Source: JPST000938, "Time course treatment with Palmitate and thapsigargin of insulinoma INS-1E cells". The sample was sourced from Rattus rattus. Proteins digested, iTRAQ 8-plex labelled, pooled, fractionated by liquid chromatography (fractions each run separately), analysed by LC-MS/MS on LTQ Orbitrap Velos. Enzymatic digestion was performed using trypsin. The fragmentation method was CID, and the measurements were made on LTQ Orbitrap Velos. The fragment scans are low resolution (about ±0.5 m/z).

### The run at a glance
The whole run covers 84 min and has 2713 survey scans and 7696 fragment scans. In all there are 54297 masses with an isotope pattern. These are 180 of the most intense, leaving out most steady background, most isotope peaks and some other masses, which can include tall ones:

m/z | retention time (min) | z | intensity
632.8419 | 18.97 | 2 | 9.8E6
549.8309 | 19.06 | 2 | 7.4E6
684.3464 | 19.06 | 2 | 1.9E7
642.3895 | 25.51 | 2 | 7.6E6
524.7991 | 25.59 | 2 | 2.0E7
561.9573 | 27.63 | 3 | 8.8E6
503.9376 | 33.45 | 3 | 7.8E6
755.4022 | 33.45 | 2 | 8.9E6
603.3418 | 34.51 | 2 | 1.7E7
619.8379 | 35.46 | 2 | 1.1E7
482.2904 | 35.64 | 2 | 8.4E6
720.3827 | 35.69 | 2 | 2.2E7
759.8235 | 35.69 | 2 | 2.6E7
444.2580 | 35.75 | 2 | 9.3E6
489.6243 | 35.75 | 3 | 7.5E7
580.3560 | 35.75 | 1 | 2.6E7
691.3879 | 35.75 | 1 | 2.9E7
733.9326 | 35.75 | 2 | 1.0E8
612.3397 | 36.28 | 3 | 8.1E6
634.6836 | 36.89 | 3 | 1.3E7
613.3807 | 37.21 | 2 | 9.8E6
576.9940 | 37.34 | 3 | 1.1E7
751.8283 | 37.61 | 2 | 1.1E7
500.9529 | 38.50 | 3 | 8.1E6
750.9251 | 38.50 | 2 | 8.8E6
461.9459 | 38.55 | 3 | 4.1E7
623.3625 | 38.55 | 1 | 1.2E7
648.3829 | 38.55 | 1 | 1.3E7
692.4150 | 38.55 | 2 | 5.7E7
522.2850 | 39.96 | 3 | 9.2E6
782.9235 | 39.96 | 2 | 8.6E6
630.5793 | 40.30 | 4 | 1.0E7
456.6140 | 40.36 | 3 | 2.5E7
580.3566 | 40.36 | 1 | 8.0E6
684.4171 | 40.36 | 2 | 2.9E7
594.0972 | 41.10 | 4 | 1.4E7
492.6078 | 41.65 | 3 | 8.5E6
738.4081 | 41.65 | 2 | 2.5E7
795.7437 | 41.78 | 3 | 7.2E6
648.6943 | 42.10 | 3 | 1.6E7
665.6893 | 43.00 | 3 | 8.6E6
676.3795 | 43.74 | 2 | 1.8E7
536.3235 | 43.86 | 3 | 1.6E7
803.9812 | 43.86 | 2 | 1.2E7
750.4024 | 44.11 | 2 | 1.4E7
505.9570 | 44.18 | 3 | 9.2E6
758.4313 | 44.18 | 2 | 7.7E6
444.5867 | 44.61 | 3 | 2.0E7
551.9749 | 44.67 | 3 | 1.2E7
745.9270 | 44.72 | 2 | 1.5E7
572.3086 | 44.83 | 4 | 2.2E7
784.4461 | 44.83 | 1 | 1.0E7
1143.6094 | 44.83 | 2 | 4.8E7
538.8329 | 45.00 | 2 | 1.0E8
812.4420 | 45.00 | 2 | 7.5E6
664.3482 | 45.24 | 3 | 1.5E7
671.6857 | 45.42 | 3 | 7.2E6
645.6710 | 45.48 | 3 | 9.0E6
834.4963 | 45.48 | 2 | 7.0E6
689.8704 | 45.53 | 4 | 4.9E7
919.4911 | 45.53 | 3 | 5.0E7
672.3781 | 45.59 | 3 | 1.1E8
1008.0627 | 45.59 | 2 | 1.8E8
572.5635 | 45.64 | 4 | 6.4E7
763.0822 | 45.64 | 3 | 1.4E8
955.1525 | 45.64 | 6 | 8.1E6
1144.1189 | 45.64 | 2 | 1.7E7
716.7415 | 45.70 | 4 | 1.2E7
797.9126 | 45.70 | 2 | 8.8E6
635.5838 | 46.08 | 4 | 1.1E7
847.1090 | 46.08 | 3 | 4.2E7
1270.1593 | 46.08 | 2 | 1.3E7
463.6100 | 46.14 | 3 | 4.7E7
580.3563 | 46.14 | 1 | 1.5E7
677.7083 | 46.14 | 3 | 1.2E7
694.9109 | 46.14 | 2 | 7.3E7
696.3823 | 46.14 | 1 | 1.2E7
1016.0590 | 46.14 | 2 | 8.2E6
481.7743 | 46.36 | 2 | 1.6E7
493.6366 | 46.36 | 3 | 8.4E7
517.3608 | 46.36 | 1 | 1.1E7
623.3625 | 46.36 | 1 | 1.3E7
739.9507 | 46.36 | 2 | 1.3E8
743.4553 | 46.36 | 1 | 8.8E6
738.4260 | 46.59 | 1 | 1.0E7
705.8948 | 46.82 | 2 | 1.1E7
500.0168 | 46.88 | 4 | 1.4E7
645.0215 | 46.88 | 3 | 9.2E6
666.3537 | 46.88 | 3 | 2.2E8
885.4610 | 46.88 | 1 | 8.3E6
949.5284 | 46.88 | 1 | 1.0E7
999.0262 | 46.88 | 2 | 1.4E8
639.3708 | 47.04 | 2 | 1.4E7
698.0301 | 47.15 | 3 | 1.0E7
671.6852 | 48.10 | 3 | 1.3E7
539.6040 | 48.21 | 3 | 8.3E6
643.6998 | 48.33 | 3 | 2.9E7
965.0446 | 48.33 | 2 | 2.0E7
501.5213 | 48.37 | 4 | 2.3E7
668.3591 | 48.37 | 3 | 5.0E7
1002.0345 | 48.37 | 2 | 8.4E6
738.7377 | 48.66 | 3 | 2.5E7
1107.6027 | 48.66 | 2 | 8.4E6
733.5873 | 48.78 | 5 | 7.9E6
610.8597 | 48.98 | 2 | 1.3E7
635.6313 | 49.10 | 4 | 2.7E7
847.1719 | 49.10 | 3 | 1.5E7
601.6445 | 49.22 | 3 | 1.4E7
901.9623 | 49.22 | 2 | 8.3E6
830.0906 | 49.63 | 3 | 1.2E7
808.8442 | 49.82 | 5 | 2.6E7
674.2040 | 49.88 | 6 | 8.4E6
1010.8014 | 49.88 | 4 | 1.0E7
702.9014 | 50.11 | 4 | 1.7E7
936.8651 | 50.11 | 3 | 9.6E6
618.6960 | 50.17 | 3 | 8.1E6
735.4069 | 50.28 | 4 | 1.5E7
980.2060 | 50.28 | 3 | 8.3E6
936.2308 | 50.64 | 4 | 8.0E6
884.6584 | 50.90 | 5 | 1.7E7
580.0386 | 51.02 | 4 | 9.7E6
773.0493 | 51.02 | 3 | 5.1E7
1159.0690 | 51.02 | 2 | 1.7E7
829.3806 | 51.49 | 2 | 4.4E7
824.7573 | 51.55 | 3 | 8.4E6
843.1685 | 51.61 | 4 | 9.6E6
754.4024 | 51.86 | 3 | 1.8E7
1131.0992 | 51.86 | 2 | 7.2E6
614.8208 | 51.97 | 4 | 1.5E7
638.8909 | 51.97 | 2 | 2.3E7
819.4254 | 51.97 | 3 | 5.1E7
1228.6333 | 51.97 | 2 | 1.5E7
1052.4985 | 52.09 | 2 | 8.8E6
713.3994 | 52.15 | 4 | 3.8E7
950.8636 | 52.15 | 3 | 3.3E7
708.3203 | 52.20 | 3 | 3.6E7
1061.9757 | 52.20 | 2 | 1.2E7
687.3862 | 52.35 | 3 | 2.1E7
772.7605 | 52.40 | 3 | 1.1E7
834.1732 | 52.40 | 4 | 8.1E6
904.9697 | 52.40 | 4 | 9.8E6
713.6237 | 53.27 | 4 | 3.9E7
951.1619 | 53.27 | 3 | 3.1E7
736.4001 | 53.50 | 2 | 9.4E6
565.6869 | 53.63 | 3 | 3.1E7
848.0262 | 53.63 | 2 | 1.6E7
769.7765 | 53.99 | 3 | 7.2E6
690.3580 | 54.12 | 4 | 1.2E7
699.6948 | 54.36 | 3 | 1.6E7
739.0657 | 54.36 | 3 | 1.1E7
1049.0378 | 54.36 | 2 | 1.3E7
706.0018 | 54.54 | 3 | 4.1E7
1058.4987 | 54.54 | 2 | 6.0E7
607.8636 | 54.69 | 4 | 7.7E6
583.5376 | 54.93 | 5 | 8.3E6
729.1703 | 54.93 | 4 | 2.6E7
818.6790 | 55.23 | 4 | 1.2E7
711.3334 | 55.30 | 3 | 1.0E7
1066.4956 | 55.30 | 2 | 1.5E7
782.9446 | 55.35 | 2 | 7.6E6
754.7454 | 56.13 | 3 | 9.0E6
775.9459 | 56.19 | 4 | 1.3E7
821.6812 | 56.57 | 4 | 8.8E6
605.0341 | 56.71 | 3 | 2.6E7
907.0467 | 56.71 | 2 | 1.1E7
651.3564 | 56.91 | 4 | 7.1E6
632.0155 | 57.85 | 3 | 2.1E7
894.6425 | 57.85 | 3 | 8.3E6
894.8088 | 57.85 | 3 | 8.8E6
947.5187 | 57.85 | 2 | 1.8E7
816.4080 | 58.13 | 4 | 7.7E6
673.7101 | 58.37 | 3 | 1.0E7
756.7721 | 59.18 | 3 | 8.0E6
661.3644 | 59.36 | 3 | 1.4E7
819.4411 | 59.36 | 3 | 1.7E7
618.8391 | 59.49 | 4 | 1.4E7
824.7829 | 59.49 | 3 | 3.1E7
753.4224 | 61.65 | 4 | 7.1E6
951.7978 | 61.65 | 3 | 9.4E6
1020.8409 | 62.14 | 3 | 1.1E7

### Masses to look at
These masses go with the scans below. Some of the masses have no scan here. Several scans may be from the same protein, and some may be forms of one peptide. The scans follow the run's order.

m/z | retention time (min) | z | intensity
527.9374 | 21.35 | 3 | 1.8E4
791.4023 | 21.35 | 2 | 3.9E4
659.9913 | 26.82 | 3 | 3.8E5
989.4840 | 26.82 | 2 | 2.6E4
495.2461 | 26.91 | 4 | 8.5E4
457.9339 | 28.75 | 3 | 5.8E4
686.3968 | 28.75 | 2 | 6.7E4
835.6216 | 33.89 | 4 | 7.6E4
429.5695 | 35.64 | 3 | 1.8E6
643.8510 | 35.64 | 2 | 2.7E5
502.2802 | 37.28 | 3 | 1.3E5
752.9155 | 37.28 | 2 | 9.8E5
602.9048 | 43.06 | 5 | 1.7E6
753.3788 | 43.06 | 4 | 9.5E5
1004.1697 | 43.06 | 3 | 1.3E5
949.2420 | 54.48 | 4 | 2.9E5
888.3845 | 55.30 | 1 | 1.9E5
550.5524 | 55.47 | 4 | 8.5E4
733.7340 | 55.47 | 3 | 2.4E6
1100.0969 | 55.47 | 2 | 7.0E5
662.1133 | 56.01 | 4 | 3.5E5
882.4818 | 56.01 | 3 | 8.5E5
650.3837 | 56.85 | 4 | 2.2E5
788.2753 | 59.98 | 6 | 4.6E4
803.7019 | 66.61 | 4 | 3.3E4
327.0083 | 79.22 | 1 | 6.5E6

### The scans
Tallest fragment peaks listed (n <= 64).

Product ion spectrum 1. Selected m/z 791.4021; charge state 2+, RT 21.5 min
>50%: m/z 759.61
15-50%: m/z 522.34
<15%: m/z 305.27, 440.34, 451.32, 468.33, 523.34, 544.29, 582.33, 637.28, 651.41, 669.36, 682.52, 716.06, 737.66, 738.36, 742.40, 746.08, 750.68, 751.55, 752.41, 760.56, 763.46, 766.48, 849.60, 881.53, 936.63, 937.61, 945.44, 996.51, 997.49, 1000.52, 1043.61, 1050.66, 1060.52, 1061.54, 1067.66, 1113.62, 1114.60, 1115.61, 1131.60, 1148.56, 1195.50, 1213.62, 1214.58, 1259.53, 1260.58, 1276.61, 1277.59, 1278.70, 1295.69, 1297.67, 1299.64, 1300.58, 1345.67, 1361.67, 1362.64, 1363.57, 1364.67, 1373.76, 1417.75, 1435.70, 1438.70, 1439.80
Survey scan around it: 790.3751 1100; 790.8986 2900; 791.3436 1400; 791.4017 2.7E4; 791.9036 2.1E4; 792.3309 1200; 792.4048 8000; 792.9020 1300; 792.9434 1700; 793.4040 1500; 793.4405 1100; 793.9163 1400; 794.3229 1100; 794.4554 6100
Fragment annotation: y1 at 451.32, y2 at 522.34, y3 at 637.28, y7 at 1114.60, b1 at 468.33, b2 at 582.33, b3 at 669.36, b6 at 1060.52, b7 at 1131.60, y2 isotope at 523.34, b6 isotope at 1061.54, y7 isotope at 1115.61
Proposed sequence: [iTRAQ8plex]-YNSM[Oxidation]EDAK[iTRAQ8plex] (secure)
Source protein: protein disulfide-isomerase (Txndc5, A0ABK0M279, Rattus norvegicus)

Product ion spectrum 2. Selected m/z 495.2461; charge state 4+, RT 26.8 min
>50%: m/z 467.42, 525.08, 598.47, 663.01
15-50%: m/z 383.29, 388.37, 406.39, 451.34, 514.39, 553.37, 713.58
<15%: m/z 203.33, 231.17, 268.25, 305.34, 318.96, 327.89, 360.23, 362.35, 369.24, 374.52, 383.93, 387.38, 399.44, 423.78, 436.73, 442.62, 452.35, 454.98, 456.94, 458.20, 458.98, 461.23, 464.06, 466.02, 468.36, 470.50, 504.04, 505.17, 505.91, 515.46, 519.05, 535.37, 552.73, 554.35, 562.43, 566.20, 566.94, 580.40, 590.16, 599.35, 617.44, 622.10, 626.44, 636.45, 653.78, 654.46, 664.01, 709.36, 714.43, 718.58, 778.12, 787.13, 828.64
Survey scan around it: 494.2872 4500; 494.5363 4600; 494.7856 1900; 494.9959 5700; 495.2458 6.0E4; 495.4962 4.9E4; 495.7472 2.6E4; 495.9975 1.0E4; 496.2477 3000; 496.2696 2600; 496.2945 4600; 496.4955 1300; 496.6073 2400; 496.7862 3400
Fragment annotation: y1 at 451.34, y2 at 580.40, y3 at 709.36, y4^2+ at 423.78, y5^2+ at 467.42, y7^2+ at 598.47, y8^2+ at 663.01, y9^2+ at 713.58, b1 at 406.39, b2 at 553.37, b3 at 654.46, b3^2+ at 327.89, b7^2+ at 566.94, y2-H2O at 562.43, y10-H2O^2+ at 778.12, b2-H2O at 535.37, b3-H2O at 636.45, b5-H2O^2+ at 456.94, b6-H2O^2+ at 514.39, y6^2+ or y10^3+ at 525.08, y1 isotope at 452.35, b2 isotope at 554.35
Proposed sequence: [iTRAQ8plex]-TFTEM[Oxidation]DSHEEK[iTRAQ8plex] (secure)
Source protein: Coatomer subunit delta (Arcn1, Q66H80, Rattus norvegicus)

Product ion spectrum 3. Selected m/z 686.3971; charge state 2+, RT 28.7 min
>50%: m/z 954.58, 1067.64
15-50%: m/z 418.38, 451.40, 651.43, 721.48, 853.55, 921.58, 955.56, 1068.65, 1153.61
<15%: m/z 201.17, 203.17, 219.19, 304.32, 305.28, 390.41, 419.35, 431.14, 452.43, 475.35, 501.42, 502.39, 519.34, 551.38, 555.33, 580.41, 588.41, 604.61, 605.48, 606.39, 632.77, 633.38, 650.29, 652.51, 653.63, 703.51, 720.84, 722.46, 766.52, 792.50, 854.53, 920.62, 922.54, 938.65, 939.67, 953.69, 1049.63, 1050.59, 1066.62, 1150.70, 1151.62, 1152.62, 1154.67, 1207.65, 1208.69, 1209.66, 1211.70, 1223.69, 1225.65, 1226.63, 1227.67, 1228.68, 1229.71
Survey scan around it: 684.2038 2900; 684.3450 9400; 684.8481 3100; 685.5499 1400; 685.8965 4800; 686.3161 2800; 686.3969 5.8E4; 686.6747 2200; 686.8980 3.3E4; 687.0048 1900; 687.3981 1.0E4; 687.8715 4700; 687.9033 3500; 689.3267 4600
Fragment annotation: y1 at 451.40, y2 at 580.41, y3 at 651.43, y4 at 766.52, y5 at 853.55, y6 at 954.58, b1 at 418.38, b2 at 519.34, b3 at 606.39, b4 at 721.48, b5 at 792.50, b6 at 921.58, y3-H2O at 633.38, b2-H2O at 501.42, b3-H2O at 588.41, b4-H2O at 703.51, a1 at 390.41, b1 isotope at 419.35, y1 isotope at 452.43, y3 isotope at 652.51, b4 isotope at 722.46, y5 isotope at 854.53, b6 isotope at 922.54, y6 isotope at 955.56
Proposed sequence: [iTRAQ8plex]-LTSDAEK[iTRAQ8plex] (secure)
Source protein: E3 ubiquitin-protein ligase RNF123 (Rnf123, D3ZXK7, Rattus norvegicus)

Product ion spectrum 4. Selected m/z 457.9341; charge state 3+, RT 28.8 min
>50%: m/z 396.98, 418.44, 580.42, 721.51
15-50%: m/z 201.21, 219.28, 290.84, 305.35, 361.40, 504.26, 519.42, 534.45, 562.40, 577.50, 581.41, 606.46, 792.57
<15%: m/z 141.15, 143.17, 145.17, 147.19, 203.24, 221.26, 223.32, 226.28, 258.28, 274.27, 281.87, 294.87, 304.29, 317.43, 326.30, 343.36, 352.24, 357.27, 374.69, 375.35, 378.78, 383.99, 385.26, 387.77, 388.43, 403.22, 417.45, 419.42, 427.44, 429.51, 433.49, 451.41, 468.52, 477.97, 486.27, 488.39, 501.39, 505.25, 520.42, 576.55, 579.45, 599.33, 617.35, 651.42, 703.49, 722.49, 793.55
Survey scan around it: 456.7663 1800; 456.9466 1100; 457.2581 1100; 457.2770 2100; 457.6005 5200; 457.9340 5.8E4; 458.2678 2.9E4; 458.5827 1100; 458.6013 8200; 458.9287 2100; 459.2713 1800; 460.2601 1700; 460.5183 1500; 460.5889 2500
Same neutral mass as scan 3, in a different charge state and at about the same time. Recurring here: scan 3's b1, b2, b3, b4, b5, y1, y2 and y3.
Fragment annotation: y1 at 451.41, y1^2+ at 226.28, y2 at 580.42, y2^2+ at 290.84, y3 at 651.42, y3^2+ at 326.30, y4^2+ at 383.99, y5^2+ at 427.44, y6^2+ at 477.97, b1 at 418.44, b2 at 519.42, b3 at 606.46, b4 at 721.51, b4^2+ at 361.40, b5 at 792.57, b5^2+ at 396.98, y2-H2O at 562.40, b2-H2O at 501.39, b4-H2O at 703.49, b4-H2O^2+ at 352.24, b5-H2O^2+ at 387.77, b1 isotope at 419.42, b2 isotope at 520.42, y2 isotope at 581.41, b4 isotope at 722.49, b5 isotope at 793.55
Proposed sequence: [iTRAQ8plex]-LTSDAEK[iTRAQ8plex] (secure)
Source protein: E3 ubiquitin-protein ligase RNF123 (Rnf123, D3ZXK7, Rattus norvegicus)

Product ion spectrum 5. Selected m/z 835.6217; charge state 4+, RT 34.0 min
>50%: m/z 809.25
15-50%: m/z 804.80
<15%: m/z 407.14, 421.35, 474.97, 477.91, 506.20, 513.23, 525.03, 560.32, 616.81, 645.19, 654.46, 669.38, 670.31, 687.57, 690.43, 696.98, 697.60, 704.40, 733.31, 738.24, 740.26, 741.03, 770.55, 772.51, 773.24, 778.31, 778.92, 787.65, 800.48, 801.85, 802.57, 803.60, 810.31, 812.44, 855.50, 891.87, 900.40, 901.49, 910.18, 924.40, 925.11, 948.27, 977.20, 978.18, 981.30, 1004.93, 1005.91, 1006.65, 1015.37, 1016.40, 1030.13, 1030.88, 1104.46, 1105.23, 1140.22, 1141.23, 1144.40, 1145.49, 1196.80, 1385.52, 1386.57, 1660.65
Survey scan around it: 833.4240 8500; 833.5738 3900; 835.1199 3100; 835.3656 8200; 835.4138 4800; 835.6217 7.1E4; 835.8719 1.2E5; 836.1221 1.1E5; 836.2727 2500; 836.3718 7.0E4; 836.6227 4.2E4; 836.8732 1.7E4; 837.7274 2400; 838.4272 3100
Fragment annotation: y4 at 506.20, y5 at 669.38, y7 at 900.40, y8 at 1015.37, y9 at 1144.40, y11 at 1385.52, y13 at 1660.65, y16^2+ at 1140.22, y17^2+ at 1196.80, b4 at 738.24, y5 isotope at 670.31, y7 isotope at 901.49, y8 isotope at 1016.40, y9 isotope at 1145.49, y11 isotope at 1386.57
Proposed sequence: [iTRAQ8plex]-C[Carbamidomethyl]GESGH[Oxidation]LAK[iTRAQ8plex]DC[Carbamidomethyl]DLQEDAC[Carbamidomethyl]YNC[Carbamidomethyl]GR (favoured)
Source protein: CCHC-type zinc finger nucleic acid binding protein (Cnbp, P62634, Rattus norvegicus), if the peptide is right

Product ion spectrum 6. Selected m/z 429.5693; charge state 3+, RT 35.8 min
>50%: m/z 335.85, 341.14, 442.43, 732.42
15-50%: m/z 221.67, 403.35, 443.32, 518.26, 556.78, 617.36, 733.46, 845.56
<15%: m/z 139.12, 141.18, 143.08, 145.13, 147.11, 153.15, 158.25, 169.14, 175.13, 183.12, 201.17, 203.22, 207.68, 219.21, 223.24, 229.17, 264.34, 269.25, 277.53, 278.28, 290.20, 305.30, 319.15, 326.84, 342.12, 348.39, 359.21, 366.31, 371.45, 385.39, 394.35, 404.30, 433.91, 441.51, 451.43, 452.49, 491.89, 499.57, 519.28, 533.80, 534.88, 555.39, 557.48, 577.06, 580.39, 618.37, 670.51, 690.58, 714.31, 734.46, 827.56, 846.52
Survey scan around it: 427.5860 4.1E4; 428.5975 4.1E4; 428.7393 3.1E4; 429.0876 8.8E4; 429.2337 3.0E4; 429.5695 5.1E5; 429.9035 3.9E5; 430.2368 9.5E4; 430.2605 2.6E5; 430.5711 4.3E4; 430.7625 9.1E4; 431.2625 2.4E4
Fragment annotation: y1 at 175.13, y2 at 290.20, y3 at 403.35, y4 at 518.26, y5 at 617.36, y6 at 732.42, y7 at 845.56, b1 at 442.43, b1^2+ at 221.67, b2^2+ at 278.28, b3 at 670.51, b3^2+ at 335.85, b7^2+ at 556.78, y3 isotope at 404.30, b1 isotope at 443.32, y4 isotope at 519.28, y5 isotope at 618.37, y6 isotope at 733.46, y7 isotope at 846.52
Proposed sequence: [iTRAQ8plex]-HLDVDLDR (secure)
Source protein: Brefeldin A-inhibited guanine nucleotide-exchange protein 2 (Arfgef2, Q7TSU1, Rattus norvegicus)

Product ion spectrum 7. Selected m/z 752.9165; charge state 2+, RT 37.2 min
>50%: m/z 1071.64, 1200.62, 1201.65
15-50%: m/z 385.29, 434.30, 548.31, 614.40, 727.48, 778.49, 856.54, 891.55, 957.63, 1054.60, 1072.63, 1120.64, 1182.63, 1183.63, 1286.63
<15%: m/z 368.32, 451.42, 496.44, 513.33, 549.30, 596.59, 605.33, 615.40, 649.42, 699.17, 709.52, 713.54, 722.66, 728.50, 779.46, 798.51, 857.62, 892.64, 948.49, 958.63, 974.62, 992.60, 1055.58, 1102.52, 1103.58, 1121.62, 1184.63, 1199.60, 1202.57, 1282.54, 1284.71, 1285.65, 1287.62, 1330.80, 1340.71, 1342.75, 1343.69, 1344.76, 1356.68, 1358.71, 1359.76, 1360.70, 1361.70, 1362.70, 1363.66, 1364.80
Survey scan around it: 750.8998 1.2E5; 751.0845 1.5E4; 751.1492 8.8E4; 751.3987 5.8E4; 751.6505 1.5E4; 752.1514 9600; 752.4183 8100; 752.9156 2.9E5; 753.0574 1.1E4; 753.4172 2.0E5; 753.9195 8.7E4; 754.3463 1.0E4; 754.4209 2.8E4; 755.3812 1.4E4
Fragment annotation: y3 at 385.29, y4 at 513.33, y5 at 614.40, y6 at 727.48, y7 at 856.54, y8 at 957.63, y9 at 1071.64, b1 at 434.30, b2 at 548.31, b3 at 649.42, b4 at 778.49, b5 at 891.55, b6 at 992.60, b7 at 1120.64, b9 at 1330.80, y3-NH3 at 368.32, y6-H2O at 709.52, y9-NH3 at 1054.60, b6-H2O at 974.62, b7-H2O at 1102.52, b8-H2O at 1199.60, b8-NH3 at 1200.62, b2 isotope at 549.30, y5 isotope at 615.40, y6 isotope at 728.50, b4 isotope at 779.46, y7 isotope at 857.62, b5 isotope at 892.64, y8 isotope at 958.63, y9-NH3 isotope at 1055.58, y9 isotope at 1072.63, b7 isotope at 1121.62, b8-NH3 isotope at 1201.65
Proposed sequence: [iTRAQ8plex]-ENTELTQPLR (secure)
Source protein: Afadin (Afdn, O35889, Rattus norvegicus)

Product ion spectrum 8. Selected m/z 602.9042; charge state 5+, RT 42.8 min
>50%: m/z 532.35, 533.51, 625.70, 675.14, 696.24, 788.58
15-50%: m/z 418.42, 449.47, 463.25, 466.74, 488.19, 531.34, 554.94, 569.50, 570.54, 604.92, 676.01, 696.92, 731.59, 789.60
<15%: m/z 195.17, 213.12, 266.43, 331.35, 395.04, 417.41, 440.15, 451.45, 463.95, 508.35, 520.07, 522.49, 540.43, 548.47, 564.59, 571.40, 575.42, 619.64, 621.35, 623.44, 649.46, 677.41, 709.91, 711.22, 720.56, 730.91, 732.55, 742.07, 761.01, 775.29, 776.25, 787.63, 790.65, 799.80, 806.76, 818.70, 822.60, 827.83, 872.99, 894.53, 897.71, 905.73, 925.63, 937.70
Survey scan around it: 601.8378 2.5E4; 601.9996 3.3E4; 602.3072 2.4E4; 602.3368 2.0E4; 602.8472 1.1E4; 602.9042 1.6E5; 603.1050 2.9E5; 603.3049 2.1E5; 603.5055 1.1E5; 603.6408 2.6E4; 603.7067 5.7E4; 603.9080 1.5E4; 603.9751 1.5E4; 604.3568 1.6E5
Fragment annotation: y2 at 331.35, y4 at 531.34, y10^2+ at 675.14, y11^3+ at 488.19, y13^3+ at 554.94, y15^2+ at 937.70, y15^3+ at 625.70, y17^3+ at 696.24, y19^3+ at 761.01, b1 at 418.42, b6 at 925.63, b8^2+ at 569.50, b21^3+ at 894.53, y4^2+ or b2^2+ at 266.43, y6^2+ or b5^2+ at 395.04, b4 or y11^2+ at 731.59, y18^3+ or b17^3+ at 742.07, b5 or y6 at 788.58, b19^3+ or y21^3+ at 827.83
Proposed sequence: [iTRAQ8plex]-LLAEGHPDPDAELQRM[Oxidation]EQEAERR (secure)
Source protein: RNA-binding protein 25 (Rbm25, A0A8I6GMR5, Rattus norvegicus)

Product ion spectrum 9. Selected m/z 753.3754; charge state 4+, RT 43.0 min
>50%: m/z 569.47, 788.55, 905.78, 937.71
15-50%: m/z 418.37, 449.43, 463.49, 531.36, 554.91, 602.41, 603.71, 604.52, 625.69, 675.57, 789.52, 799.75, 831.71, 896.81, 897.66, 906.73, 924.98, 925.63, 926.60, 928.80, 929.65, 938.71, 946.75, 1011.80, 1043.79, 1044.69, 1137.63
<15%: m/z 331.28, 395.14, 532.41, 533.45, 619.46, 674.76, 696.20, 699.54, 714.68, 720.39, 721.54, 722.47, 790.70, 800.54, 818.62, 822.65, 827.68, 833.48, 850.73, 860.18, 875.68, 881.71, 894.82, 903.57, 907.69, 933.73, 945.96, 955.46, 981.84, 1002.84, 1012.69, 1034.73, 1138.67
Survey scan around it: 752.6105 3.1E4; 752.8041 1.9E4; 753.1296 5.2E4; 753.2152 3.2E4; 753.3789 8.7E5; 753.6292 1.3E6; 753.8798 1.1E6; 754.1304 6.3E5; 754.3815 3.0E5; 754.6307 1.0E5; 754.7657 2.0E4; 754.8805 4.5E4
Same neutral mass as scan 8, in a different charge state and at about the same time. The peaks in common include that scan's b1, b6, b8^2+, y2, y4, y15^2+ and y15^3+.
Fragment annotation: y2 at 331.28, y4 at 531.36, y13^2+ at 831.71, y15^2+ at 937.71, y15^3+ at 625.69, y17^2+ at 1043.79, b1 at 418.37, b3 at 602.41, b6 at 925.63, b6^2+ at 463.49, b8 at 1137.63, b8^2+ at 569.47, b10^2+ at 675.57, b5 or y6 at 788.55, y21^3+ or b19^3+ at 827.68, y4 isotope at 532.41, b6 isotope at 926.60, b8 isotope at 1138.67
Proposed sequence: [iTRAQ8plex]-LLAEGHPDPDAELQRM[Oxidation]EQEAERR (secure)
Source protein: RNA-binding protein 25 (Rbm25, A0A8I6GMR5, Rattus norvegicus)

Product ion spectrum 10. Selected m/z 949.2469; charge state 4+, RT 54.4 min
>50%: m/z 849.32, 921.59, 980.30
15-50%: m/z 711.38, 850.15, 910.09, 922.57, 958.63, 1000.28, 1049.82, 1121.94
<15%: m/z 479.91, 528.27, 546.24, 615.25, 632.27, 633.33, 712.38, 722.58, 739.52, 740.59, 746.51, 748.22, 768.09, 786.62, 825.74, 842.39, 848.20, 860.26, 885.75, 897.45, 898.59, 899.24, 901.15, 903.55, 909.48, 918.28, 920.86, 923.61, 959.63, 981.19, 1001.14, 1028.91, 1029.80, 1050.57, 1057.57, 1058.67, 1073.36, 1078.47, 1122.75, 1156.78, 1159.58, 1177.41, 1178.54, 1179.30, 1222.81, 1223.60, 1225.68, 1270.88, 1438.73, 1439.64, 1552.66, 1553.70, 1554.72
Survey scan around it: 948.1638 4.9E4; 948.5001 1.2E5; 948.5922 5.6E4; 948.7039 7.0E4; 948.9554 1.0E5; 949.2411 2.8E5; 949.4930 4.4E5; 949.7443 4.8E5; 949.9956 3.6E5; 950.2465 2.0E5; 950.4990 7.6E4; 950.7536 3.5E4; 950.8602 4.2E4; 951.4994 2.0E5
Fragment annotation: y4 at 746.51, y6 at 958.63, y6^2+ at 479.91, y7 at 1057.57, y8 at 1156.78, y11^2+ at 722.58, y14^2+ at 849.32, y15^2+ at 898.59, y16^2+ at 980.30, y17^2+ at 1029.80, y18^2+ at 1073.36, y19^2+ at 1121.94, y19^3+ at 748.22, y24^3+ at 920.86, b3 at 711.38, b5 at 921.59, b8 at 1222.81, b10 at 1438.73, b11 at 1552.66, b15^2+ at 1000.28, b16^2+ at 1049.82, b20^2+ at 1225.68, b5-H2O at 903.55, b3 isotope at 712.38, b5 isotope at 922.57, y6 isotope at 959.63, y7 isotope at 1058.67, b11 isotope at 1553.70
Proposed sequence: [iTRAQ8plex]-DYQPLP[Oxidation]GMSENPSVYVPGVVSTVVPDSAHK[iTRAQ8plex] (probable); else [iTRAQ8plex]-DYQPLPGM[Oxidation]SENPSVYVPGVVSTVVPDSAHK[iTRAQ8plex] (outside chance)
Same sequence; the site is what is uncertain.
Source protein: Splicing factor U2AF subunit (U2af2, F2Z3T9, Rattus norvegicus)

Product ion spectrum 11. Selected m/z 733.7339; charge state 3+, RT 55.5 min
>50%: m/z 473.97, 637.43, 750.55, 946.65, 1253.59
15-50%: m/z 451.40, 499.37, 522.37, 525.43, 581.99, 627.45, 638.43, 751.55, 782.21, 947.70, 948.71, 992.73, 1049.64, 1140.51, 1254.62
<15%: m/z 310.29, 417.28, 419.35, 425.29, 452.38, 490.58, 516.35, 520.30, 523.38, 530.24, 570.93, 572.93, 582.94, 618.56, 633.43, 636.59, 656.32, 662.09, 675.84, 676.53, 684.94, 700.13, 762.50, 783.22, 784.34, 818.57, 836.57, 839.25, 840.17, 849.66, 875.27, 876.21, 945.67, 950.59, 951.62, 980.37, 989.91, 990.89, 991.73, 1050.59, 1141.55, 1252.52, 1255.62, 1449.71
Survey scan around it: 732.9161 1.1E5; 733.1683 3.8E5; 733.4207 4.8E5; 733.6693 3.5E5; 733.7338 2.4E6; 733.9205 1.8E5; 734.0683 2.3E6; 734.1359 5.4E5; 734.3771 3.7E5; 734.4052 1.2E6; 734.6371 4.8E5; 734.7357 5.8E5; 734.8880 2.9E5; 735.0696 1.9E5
Fragment annotation: y1 at 451.40, y2 at 522.37, y3 at 637.43, y4 at 750.55, y5 at 849.66, y5^2+ at 425.29, y6 at 946.65, y6^2+ at 473.97, y7^2+ at 530.24, b1 at 419.35, b2 at 520.30, b3 at 633.43, b4 at 762.50, b6 at 1140.51, b6^2+ at 570.93, b7 at 1253.59, b7^2+ at 627.45, b8^2+ at 675.84, b9 at 1449.71, b10^2+ at 782.21, b12^2+ at 875.27, b7-H2O^2+ at 618.56, y1 isotope at 452.38, y2 isotope at 523.38, y3 isotope at 638.43, y4 isotope at 751.55, y6 isotope at 947.70, b6 isotope at 1141.55, b7 isotope at 1254.62
Proposed sequence: [iTRAQ8plex]-NTLEW[Dioxidation]C[Carbamidomethyl]LPVIDAK[iTRAQ8plex] (probable)
Source protein: Coatomer subunit delta (Arcn1, Q66H80, Rattus norvegicus)

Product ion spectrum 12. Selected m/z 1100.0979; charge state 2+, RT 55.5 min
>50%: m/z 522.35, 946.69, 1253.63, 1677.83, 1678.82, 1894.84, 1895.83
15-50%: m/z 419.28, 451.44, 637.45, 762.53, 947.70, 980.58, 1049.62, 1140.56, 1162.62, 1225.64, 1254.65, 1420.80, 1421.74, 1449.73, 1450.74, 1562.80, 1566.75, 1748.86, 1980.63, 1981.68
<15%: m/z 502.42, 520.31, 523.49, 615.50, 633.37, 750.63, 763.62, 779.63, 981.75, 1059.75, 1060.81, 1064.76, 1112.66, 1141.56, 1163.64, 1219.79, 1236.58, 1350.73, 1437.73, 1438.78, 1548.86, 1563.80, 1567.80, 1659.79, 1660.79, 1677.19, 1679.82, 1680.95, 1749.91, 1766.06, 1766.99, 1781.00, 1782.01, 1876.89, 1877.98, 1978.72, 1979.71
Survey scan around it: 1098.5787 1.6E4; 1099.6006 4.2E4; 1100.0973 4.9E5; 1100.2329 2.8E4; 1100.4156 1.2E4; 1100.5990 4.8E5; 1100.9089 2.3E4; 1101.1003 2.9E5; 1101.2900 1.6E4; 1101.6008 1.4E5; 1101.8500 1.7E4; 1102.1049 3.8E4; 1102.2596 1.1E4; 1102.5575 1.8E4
The same neutral mass as scan 11, in a different charge state and at about the same time. Recurring here: scan 11's b6, b7, b9, y1, y2, y3, y4 and y6.
Fragment annotation: y1 at 451.44, y2 at 522.35, y3 at 637.45, y4 at 750.63, y6 at 946.69, y7 at 1059.75, y8 at 1219.79, y9 at 1437.73, y10 at 1566.75, y12 at 1781.00, b1 at 419.28, b2 at 520.31, b3 at 633.37, b4 at 762.53, b5 at 980.58, b6 at 1140.56, b7 at 1253.63, b8 at 1350.73, b9 at 1449.73, b10 at 1562.80, b11 at 1677.83, b12 at 1748.86, y9-NH3 at 1420.80, y10-H2O at 1548.86, b2-H2O at 502.42, b3-H2O at 615.50, b7-NH3 at 1236.58, b11-H2O at 1659.79, a7 at 1225.64, y2 isotope at 523.49, b4 isotope at 763.62, y6 isotope at 947.70, b5 isotope at 981.75, y7 isotope at 1060.81, b6 isotope at 1141.56, b7 isotope at 1254.65, y9-NH3 isotope at 1421.74, y9 isotope at 1438.78, b9 isotope at 1450.74, b10 isotope at 1563.80, y10 isotope at 1567.80, b11 isotope at 1678.82, b12 isotope at 1749.91, y12 isotope at 1782.01
Proposed sequence: [iTRAQ8plex]-NTLEW[Dioxidation]C[Carbamidomethyl]LPVIDAK[iTRAQ8plex] (probable)
Source protein: Coatomer subunit delta (Arcn1, Q66H80, Rattus norvegicus)

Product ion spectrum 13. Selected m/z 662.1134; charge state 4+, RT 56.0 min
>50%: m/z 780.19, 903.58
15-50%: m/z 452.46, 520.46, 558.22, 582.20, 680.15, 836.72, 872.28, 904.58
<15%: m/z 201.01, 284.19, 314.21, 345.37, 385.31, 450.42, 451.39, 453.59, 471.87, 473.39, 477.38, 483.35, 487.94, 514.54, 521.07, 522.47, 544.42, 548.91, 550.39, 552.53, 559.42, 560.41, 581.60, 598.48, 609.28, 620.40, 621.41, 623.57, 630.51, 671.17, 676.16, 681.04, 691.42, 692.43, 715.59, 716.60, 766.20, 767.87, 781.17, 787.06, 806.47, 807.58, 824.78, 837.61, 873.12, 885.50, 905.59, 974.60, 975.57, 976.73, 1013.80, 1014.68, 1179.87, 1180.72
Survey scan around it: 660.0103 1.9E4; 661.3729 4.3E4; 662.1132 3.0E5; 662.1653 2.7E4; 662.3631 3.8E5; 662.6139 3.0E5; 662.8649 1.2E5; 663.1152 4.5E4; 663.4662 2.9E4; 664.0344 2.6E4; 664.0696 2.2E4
Fragment annotation: y4 at 473.39, y5 at 620.40, y6 at 691.42, y7 at 806.47, y8 at 903.58, y8^2+ at 452.46, y9 at 974.60, y9^2+ at 487.94, y11^2+ at 609.28, b8^2+ at 623.57, b9^2+ at 680.15, b10^2+ at 715.59, b11^2+ at 780.19, b12^2+ at 836.72, b13^2+ at 872.28, b16^2+ at 1013.80, y5 isotope at 621.41, y6 isotope at 692.43, y7 isotope at 807.58, y8 isotope at 904.58, y9 isotope at 975.57
Proposed sequence: [iTRAQ8plex]-RIDLSNNQIAEIAPDAFQGLR (secure)
Source protein: Slit homolog 1 protein (Slit1, O88279, Rattus norvegicus)

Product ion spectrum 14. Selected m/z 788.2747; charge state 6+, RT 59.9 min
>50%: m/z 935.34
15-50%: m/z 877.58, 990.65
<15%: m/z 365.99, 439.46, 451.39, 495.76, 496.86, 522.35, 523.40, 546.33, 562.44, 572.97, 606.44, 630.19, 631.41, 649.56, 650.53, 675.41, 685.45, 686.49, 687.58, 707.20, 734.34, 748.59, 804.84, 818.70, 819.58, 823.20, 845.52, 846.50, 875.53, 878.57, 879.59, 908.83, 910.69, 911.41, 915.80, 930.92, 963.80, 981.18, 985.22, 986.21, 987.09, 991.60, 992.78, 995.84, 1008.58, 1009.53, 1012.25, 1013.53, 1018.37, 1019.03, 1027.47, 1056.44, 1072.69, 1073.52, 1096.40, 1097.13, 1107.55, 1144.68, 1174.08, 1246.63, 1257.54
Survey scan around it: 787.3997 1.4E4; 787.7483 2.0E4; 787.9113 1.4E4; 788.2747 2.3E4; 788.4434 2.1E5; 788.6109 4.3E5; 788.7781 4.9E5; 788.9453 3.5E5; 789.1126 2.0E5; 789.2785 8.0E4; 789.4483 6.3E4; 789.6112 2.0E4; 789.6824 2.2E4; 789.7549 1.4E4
Fragment annotation: no ion series assigned
Proposed sequence: no confident match

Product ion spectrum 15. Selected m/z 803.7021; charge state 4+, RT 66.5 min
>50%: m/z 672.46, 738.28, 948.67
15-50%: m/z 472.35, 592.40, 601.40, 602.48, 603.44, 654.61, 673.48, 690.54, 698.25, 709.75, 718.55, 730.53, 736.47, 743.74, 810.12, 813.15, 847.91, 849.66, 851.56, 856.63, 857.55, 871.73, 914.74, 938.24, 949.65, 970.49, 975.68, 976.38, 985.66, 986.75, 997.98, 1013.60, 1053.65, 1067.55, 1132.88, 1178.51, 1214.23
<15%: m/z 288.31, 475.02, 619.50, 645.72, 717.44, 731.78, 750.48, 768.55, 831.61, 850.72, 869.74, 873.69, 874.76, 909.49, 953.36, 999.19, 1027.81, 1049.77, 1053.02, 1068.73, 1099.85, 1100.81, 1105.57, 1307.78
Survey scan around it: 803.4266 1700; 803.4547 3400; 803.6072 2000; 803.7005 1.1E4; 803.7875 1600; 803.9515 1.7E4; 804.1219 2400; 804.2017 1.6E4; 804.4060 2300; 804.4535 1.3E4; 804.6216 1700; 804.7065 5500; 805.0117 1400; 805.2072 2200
Fragment annotation: y2 at 288.31, y4 at 472.35, y5 at 601.40, y6 at 672.46, y8 at 856.63, y9 at 985.66, y11^2+ at 738.28, y15^2+ at 953.36, y18^2+ at 1132.88, b3 at 592.40, b5 at 736.47, b7 at 948.67, b8 at 1049.77, b10 at 1307.78, b13^2+ at 813.15, b14^2+ at 869.74, b18^2+ at 1214.23, y7-NH3 at 768.55, y5 isotope at 602.48, y6 isotope at 673.48, y8 isotope at 857.55, b7 isotope at 949.65
Proposed sequence: [iTRAQ8plex]-SSIGSLVTEESTELGK[iTRAQ8plex]EAIAEALLR (secure)
Source protein: A-kinase anchor protein SPHKAP (Sphkap, P0C6C0, Rattus norvegicus)

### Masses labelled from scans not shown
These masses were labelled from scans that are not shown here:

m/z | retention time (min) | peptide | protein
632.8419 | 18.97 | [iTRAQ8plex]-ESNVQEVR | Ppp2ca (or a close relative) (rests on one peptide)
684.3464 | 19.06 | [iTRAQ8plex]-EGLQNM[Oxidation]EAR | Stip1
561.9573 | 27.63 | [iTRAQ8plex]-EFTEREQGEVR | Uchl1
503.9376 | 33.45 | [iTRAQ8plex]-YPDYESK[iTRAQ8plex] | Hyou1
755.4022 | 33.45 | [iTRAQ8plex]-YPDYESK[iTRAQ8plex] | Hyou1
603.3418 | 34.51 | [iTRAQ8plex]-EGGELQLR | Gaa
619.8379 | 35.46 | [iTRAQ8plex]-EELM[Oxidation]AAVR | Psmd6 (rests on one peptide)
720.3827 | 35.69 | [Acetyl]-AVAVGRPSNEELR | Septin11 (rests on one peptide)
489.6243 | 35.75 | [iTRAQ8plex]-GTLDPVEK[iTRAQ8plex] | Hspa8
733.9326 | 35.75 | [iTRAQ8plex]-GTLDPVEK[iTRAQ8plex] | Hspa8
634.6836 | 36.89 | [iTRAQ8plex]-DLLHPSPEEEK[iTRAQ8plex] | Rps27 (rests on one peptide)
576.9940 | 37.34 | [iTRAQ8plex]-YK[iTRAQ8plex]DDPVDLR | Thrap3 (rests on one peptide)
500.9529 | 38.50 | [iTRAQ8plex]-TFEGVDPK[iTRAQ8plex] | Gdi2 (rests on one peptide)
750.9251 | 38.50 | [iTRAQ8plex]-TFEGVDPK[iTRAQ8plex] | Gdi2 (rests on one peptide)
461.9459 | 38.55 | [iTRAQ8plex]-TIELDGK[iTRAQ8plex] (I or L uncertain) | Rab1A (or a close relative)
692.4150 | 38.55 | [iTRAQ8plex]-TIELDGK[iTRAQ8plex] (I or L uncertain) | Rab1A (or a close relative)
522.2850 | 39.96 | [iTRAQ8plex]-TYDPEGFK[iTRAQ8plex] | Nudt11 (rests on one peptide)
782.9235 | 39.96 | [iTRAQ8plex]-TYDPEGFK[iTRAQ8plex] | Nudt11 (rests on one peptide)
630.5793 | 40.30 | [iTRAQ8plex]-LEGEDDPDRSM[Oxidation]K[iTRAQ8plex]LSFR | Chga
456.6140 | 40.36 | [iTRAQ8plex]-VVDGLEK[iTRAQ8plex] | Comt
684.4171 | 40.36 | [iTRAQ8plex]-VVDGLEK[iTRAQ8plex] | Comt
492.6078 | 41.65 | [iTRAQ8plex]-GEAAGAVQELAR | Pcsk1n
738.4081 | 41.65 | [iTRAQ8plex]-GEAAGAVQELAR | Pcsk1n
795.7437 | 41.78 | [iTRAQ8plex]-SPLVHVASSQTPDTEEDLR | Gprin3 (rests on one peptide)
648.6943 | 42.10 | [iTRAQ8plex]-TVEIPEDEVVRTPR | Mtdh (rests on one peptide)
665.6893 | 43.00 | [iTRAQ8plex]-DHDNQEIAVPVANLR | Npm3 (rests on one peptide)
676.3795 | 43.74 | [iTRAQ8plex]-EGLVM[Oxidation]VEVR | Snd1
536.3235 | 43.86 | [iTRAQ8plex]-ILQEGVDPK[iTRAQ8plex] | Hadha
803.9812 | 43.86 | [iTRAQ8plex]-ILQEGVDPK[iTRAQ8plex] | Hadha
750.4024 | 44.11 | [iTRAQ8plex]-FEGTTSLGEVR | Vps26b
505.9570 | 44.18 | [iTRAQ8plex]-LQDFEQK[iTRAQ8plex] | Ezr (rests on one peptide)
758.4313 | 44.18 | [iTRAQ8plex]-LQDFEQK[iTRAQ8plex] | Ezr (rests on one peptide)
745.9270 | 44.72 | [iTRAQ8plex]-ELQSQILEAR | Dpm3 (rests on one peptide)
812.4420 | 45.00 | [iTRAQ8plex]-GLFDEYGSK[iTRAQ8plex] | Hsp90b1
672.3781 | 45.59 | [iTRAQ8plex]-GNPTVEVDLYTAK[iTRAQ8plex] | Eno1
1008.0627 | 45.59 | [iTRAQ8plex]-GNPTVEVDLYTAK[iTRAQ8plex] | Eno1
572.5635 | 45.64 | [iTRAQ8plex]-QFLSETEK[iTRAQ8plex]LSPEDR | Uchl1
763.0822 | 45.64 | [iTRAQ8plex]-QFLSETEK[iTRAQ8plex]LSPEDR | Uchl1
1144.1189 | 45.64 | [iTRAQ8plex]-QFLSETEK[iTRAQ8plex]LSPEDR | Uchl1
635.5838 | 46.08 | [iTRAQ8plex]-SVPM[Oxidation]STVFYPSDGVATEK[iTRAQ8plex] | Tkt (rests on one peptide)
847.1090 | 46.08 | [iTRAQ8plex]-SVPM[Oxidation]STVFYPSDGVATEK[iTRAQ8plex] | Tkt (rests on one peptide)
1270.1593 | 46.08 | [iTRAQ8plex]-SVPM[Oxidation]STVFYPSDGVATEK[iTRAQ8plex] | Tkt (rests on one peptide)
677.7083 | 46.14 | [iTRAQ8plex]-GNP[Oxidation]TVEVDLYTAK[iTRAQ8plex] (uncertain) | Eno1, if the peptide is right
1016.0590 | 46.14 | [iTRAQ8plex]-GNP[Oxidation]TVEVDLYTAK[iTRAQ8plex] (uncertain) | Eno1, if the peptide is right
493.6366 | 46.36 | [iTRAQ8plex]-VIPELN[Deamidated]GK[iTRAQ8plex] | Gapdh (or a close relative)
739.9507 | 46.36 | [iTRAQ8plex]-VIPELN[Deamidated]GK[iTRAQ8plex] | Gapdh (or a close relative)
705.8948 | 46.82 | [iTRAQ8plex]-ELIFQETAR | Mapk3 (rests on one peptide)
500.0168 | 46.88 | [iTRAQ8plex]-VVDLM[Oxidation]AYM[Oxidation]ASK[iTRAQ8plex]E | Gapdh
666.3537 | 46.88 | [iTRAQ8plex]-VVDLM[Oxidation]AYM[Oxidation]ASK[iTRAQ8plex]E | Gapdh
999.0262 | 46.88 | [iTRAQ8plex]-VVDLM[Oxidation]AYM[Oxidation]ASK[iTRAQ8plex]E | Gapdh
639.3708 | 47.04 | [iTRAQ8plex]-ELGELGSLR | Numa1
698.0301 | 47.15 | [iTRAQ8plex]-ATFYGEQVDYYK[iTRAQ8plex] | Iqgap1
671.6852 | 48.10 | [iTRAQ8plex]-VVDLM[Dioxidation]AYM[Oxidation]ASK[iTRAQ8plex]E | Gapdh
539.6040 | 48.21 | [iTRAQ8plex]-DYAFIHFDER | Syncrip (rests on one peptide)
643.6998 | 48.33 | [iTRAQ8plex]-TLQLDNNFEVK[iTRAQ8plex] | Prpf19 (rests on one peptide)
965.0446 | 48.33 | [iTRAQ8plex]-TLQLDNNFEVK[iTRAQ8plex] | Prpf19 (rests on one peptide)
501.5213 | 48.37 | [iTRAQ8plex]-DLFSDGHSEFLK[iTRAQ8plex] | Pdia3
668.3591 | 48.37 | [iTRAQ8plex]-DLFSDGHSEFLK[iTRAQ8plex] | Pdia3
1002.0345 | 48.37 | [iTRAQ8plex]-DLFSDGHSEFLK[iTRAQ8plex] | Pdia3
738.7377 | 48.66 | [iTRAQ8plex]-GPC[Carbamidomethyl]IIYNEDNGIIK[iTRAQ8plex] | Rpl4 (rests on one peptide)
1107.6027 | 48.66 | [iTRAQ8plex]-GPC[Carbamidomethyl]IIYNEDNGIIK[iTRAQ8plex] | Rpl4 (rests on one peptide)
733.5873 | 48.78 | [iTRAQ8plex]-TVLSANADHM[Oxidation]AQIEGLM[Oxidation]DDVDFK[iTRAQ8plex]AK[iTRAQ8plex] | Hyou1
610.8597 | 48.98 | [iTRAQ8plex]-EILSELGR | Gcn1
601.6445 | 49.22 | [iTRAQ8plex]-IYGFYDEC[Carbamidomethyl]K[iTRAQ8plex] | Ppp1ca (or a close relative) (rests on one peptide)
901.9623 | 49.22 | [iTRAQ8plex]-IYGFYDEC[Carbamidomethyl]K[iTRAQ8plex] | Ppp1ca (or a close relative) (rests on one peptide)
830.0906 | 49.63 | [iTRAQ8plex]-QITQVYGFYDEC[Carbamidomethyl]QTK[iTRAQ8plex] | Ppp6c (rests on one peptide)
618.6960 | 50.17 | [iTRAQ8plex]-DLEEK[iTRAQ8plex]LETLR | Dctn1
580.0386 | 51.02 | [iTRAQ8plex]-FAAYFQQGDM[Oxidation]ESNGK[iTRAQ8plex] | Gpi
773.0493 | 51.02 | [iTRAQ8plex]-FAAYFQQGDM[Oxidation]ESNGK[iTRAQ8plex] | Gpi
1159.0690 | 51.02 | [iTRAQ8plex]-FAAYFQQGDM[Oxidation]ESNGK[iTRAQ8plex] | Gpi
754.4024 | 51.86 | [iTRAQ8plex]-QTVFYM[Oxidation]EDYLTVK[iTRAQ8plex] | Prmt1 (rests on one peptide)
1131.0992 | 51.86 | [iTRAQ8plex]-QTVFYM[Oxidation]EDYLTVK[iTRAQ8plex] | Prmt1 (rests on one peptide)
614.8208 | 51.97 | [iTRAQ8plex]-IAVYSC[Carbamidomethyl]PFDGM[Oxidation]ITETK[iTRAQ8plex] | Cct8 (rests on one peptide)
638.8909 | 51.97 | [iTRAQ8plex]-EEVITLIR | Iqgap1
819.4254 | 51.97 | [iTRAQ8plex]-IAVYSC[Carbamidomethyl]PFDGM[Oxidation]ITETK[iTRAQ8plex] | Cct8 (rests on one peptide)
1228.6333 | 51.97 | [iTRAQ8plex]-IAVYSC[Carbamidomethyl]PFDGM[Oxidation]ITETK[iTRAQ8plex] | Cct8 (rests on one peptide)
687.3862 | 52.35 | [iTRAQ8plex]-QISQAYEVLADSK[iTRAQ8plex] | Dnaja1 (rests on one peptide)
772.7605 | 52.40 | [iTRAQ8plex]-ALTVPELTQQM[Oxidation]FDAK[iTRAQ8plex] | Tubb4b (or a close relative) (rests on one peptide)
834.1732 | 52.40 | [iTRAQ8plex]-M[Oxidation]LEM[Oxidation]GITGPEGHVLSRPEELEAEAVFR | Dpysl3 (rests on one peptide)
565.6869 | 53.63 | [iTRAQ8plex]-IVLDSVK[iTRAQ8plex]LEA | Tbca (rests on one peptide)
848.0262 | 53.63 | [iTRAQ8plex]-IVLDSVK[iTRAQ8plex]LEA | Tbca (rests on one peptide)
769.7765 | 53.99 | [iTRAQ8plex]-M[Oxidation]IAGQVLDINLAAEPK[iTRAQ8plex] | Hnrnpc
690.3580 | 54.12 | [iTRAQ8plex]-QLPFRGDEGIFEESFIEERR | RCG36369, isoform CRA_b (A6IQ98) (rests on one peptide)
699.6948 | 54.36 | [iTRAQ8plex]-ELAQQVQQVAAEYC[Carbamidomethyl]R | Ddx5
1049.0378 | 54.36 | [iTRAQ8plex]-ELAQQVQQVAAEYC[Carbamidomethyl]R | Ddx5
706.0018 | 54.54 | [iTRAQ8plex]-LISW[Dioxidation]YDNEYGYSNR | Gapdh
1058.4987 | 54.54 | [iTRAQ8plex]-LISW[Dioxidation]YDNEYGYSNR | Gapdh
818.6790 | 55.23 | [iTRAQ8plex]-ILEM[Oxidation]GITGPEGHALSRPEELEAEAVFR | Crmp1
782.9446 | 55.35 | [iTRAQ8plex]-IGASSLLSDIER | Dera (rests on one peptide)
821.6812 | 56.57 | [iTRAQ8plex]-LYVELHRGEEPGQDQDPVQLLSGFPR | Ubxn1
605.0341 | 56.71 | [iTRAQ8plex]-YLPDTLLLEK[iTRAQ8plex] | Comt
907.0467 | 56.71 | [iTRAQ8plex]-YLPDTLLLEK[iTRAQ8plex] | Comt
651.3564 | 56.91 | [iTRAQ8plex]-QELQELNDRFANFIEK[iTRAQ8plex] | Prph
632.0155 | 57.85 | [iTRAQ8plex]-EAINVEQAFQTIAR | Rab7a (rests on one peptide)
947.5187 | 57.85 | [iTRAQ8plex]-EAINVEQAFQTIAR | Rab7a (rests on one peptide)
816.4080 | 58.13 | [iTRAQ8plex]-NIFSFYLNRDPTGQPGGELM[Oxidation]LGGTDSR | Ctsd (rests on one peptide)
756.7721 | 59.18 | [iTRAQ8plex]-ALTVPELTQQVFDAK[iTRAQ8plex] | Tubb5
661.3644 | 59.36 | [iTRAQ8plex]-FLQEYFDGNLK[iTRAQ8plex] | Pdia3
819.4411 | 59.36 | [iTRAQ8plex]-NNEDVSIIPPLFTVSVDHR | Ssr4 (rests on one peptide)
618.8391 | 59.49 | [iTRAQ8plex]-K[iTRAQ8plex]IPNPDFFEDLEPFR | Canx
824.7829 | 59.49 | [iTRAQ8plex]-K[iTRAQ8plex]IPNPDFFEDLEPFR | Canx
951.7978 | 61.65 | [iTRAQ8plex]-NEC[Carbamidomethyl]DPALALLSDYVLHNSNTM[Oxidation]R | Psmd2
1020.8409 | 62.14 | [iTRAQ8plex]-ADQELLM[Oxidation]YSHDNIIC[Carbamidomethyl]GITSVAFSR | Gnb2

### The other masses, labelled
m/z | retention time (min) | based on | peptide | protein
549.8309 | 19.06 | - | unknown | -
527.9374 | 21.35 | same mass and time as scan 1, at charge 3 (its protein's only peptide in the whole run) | [iTRAQ8plex]-YNSM[Oxidation]EDAK[iTRAQ8plex] | Txndc5 (rests on one peptide)
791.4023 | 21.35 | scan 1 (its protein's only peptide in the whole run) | [iTRAQ8plex]-YNSM[Oxidation]EDAK[iTRAQ8plex] | Txndc5 (rests on one peptide)
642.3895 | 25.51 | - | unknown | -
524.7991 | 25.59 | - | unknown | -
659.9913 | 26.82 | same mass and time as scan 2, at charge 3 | [iTRAQ8plex]-TFTEM[Oxidation]DSHEEK[iTRAQ8plex] | Arcn1
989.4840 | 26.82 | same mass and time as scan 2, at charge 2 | [iTRAQ8plex]-TFTEM[Oxidation]DSHEEK[iTRAQ8plex] | Arcn1
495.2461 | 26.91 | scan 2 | [iTRAQ8plex]-TFTEM[Oxidation]DSHEEK[iTRAQ8plex] | Arcn1
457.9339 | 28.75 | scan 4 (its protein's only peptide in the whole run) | [iTRAQ8plex]-LTSDAEK[iTRAQ8plex] | Rnf123 (rests on one peptide)
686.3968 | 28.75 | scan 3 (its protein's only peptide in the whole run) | [iTRAQ8plex]-LTSDAEK[iTRAQ8plex] | Rnf123 (rests on one peptide)
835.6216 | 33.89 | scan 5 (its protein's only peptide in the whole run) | [iTRAQ8plex]-C[Carbamidomethyl]GESGH[Oxidation]LAK[iTRAQ8plex]DC[Carbamidomethyl]DLQEDAC[Carbamidomethyl]YNC[Carbamidomethyl]GR (uncertain) | Cnbp, if the peptide is right (rests on one peptide)
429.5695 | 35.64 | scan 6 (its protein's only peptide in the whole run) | [iTRAQ8plex]-HLDVDLDR | Arfgef2 (rests on one peptide)
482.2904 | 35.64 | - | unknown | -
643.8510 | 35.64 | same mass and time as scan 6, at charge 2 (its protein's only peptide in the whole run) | [iTRAQ8plex]-HLDVDLDR | Arfgef2 (rests on one peptide)
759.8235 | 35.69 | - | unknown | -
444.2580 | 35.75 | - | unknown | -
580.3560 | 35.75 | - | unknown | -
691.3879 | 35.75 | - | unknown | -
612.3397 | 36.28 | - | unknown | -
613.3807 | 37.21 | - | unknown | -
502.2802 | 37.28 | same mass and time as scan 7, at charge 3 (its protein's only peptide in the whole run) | [iTRAQ8plex]-ENTELTQPLR | Afdn (rests on one peptide)
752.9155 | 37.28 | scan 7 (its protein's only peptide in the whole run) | [iTRAQ8plex]-ENTELTQPLR | Afdn (rests on one peptide)
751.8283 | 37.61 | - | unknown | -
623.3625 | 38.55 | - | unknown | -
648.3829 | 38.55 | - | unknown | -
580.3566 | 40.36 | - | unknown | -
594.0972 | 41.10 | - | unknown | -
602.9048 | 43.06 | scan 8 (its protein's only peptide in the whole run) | [iTRAQ8plex]-LLAEGHPDPDAELQRM[Oxidation]EQEAERR | Rbm25 (rests on one peptide)
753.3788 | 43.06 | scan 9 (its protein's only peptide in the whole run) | [iTRAQ8plex]-LLAEGHPDPDAELQRM[Oxidation]EQEAERR | Rbm25 (rests on one peptide)
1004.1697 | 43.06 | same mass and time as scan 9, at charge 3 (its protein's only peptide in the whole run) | [iTRAQ8plex]-LLAEGHPDPDAELQRM[Oxidation]EQEAERR | Rbm25 (rests on one peptide)
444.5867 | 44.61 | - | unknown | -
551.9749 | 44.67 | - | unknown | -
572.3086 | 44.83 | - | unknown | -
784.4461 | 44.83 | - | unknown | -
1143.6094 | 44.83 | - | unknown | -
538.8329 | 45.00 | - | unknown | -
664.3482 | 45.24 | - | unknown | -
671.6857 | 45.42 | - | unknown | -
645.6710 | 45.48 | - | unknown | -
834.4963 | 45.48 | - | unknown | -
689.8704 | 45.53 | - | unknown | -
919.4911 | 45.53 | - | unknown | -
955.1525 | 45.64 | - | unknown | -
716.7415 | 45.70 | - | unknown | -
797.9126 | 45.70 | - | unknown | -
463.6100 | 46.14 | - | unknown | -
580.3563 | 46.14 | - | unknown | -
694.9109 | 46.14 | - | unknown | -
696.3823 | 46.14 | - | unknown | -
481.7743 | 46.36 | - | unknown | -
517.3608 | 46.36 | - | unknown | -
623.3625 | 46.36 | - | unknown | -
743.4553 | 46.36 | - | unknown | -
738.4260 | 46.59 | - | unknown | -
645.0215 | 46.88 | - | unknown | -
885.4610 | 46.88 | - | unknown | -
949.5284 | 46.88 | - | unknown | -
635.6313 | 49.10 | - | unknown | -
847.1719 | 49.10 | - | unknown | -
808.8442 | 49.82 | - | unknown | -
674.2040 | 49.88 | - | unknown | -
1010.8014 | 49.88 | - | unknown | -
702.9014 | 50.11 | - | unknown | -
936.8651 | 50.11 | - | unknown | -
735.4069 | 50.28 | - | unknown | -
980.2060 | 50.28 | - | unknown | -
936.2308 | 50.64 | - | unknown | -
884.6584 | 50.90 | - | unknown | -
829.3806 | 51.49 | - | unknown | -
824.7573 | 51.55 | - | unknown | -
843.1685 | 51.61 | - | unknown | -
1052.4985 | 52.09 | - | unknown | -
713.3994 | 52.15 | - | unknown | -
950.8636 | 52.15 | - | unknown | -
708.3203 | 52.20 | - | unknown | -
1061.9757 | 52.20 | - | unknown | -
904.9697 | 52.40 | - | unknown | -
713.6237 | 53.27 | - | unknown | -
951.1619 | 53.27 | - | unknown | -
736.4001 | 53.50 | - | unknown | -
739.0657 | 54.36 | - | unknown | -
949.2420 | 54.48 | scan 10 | [iTRAQ8plex]-DYQPLP[Oxidation]GMSENPSVYVPGVVSTVVPDSAHK[iTRAQ8plex] (site uncertain) | U2af2
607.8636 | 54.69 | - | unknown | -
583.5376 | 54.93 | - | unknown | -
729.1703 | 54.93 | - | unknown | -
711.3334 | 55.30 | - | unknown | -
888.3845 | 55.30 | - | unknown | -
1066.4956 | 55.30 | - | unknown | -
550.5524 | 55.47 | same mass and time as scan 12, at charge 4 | [iTRAQ8plex]-NTLEW[Dioxidation]C[Carbamidomethyl]LPVIDAK[iTRAQ8plex] | Arcn1
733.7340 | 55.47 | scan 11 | [iTRAQ8plex]-NTLEW[Dioxidation]C[Carbamidomethyl]LPVIDAK[iTRAQ8plex] | Arcn1
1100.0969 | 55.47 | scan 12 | [iTRAQ8plex]-NTLEW[Dioxidation]C[Carbamidomethyl]LPVIDAK[iTRAQ8plex] | Arcn1
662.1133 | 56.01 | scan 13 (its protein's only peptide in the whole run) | [iTRAQ8plex]-RIDLSNNQIAEIAPDAFQGLR | Slit1 (rests on one peptide)
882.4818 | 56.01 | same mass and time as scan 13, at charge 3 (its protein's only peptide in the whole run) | [iTRAQ8plex]-RIDLSNNQIAEIAPDAFQGLR | Slit1 (rests on one peptide)
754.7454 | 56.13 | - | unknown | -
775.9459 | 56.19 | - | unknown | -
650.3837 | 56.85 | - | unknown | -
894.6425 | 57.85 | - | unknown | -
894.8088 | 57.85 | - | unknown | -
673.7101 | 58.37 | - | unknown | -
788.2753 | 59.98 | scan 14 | unknown | -
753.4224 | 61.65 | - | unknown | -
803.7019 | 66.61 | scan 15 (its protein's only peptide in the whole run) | [iTRAQ8plex]-SSIGSLVTEESTELGK[iTRAQ8plex]EAIAEALLR | Sphkap (rests on one peptide)
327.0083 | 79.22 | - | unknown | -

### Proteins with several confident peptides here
- Scans 2, 11 and 12: 2 peptides of Coatomer subunit delta (Arcn1, Q66H80, Rattus norvegicus). These scans cover residues 132-142 and 436-448 of its 511 residues.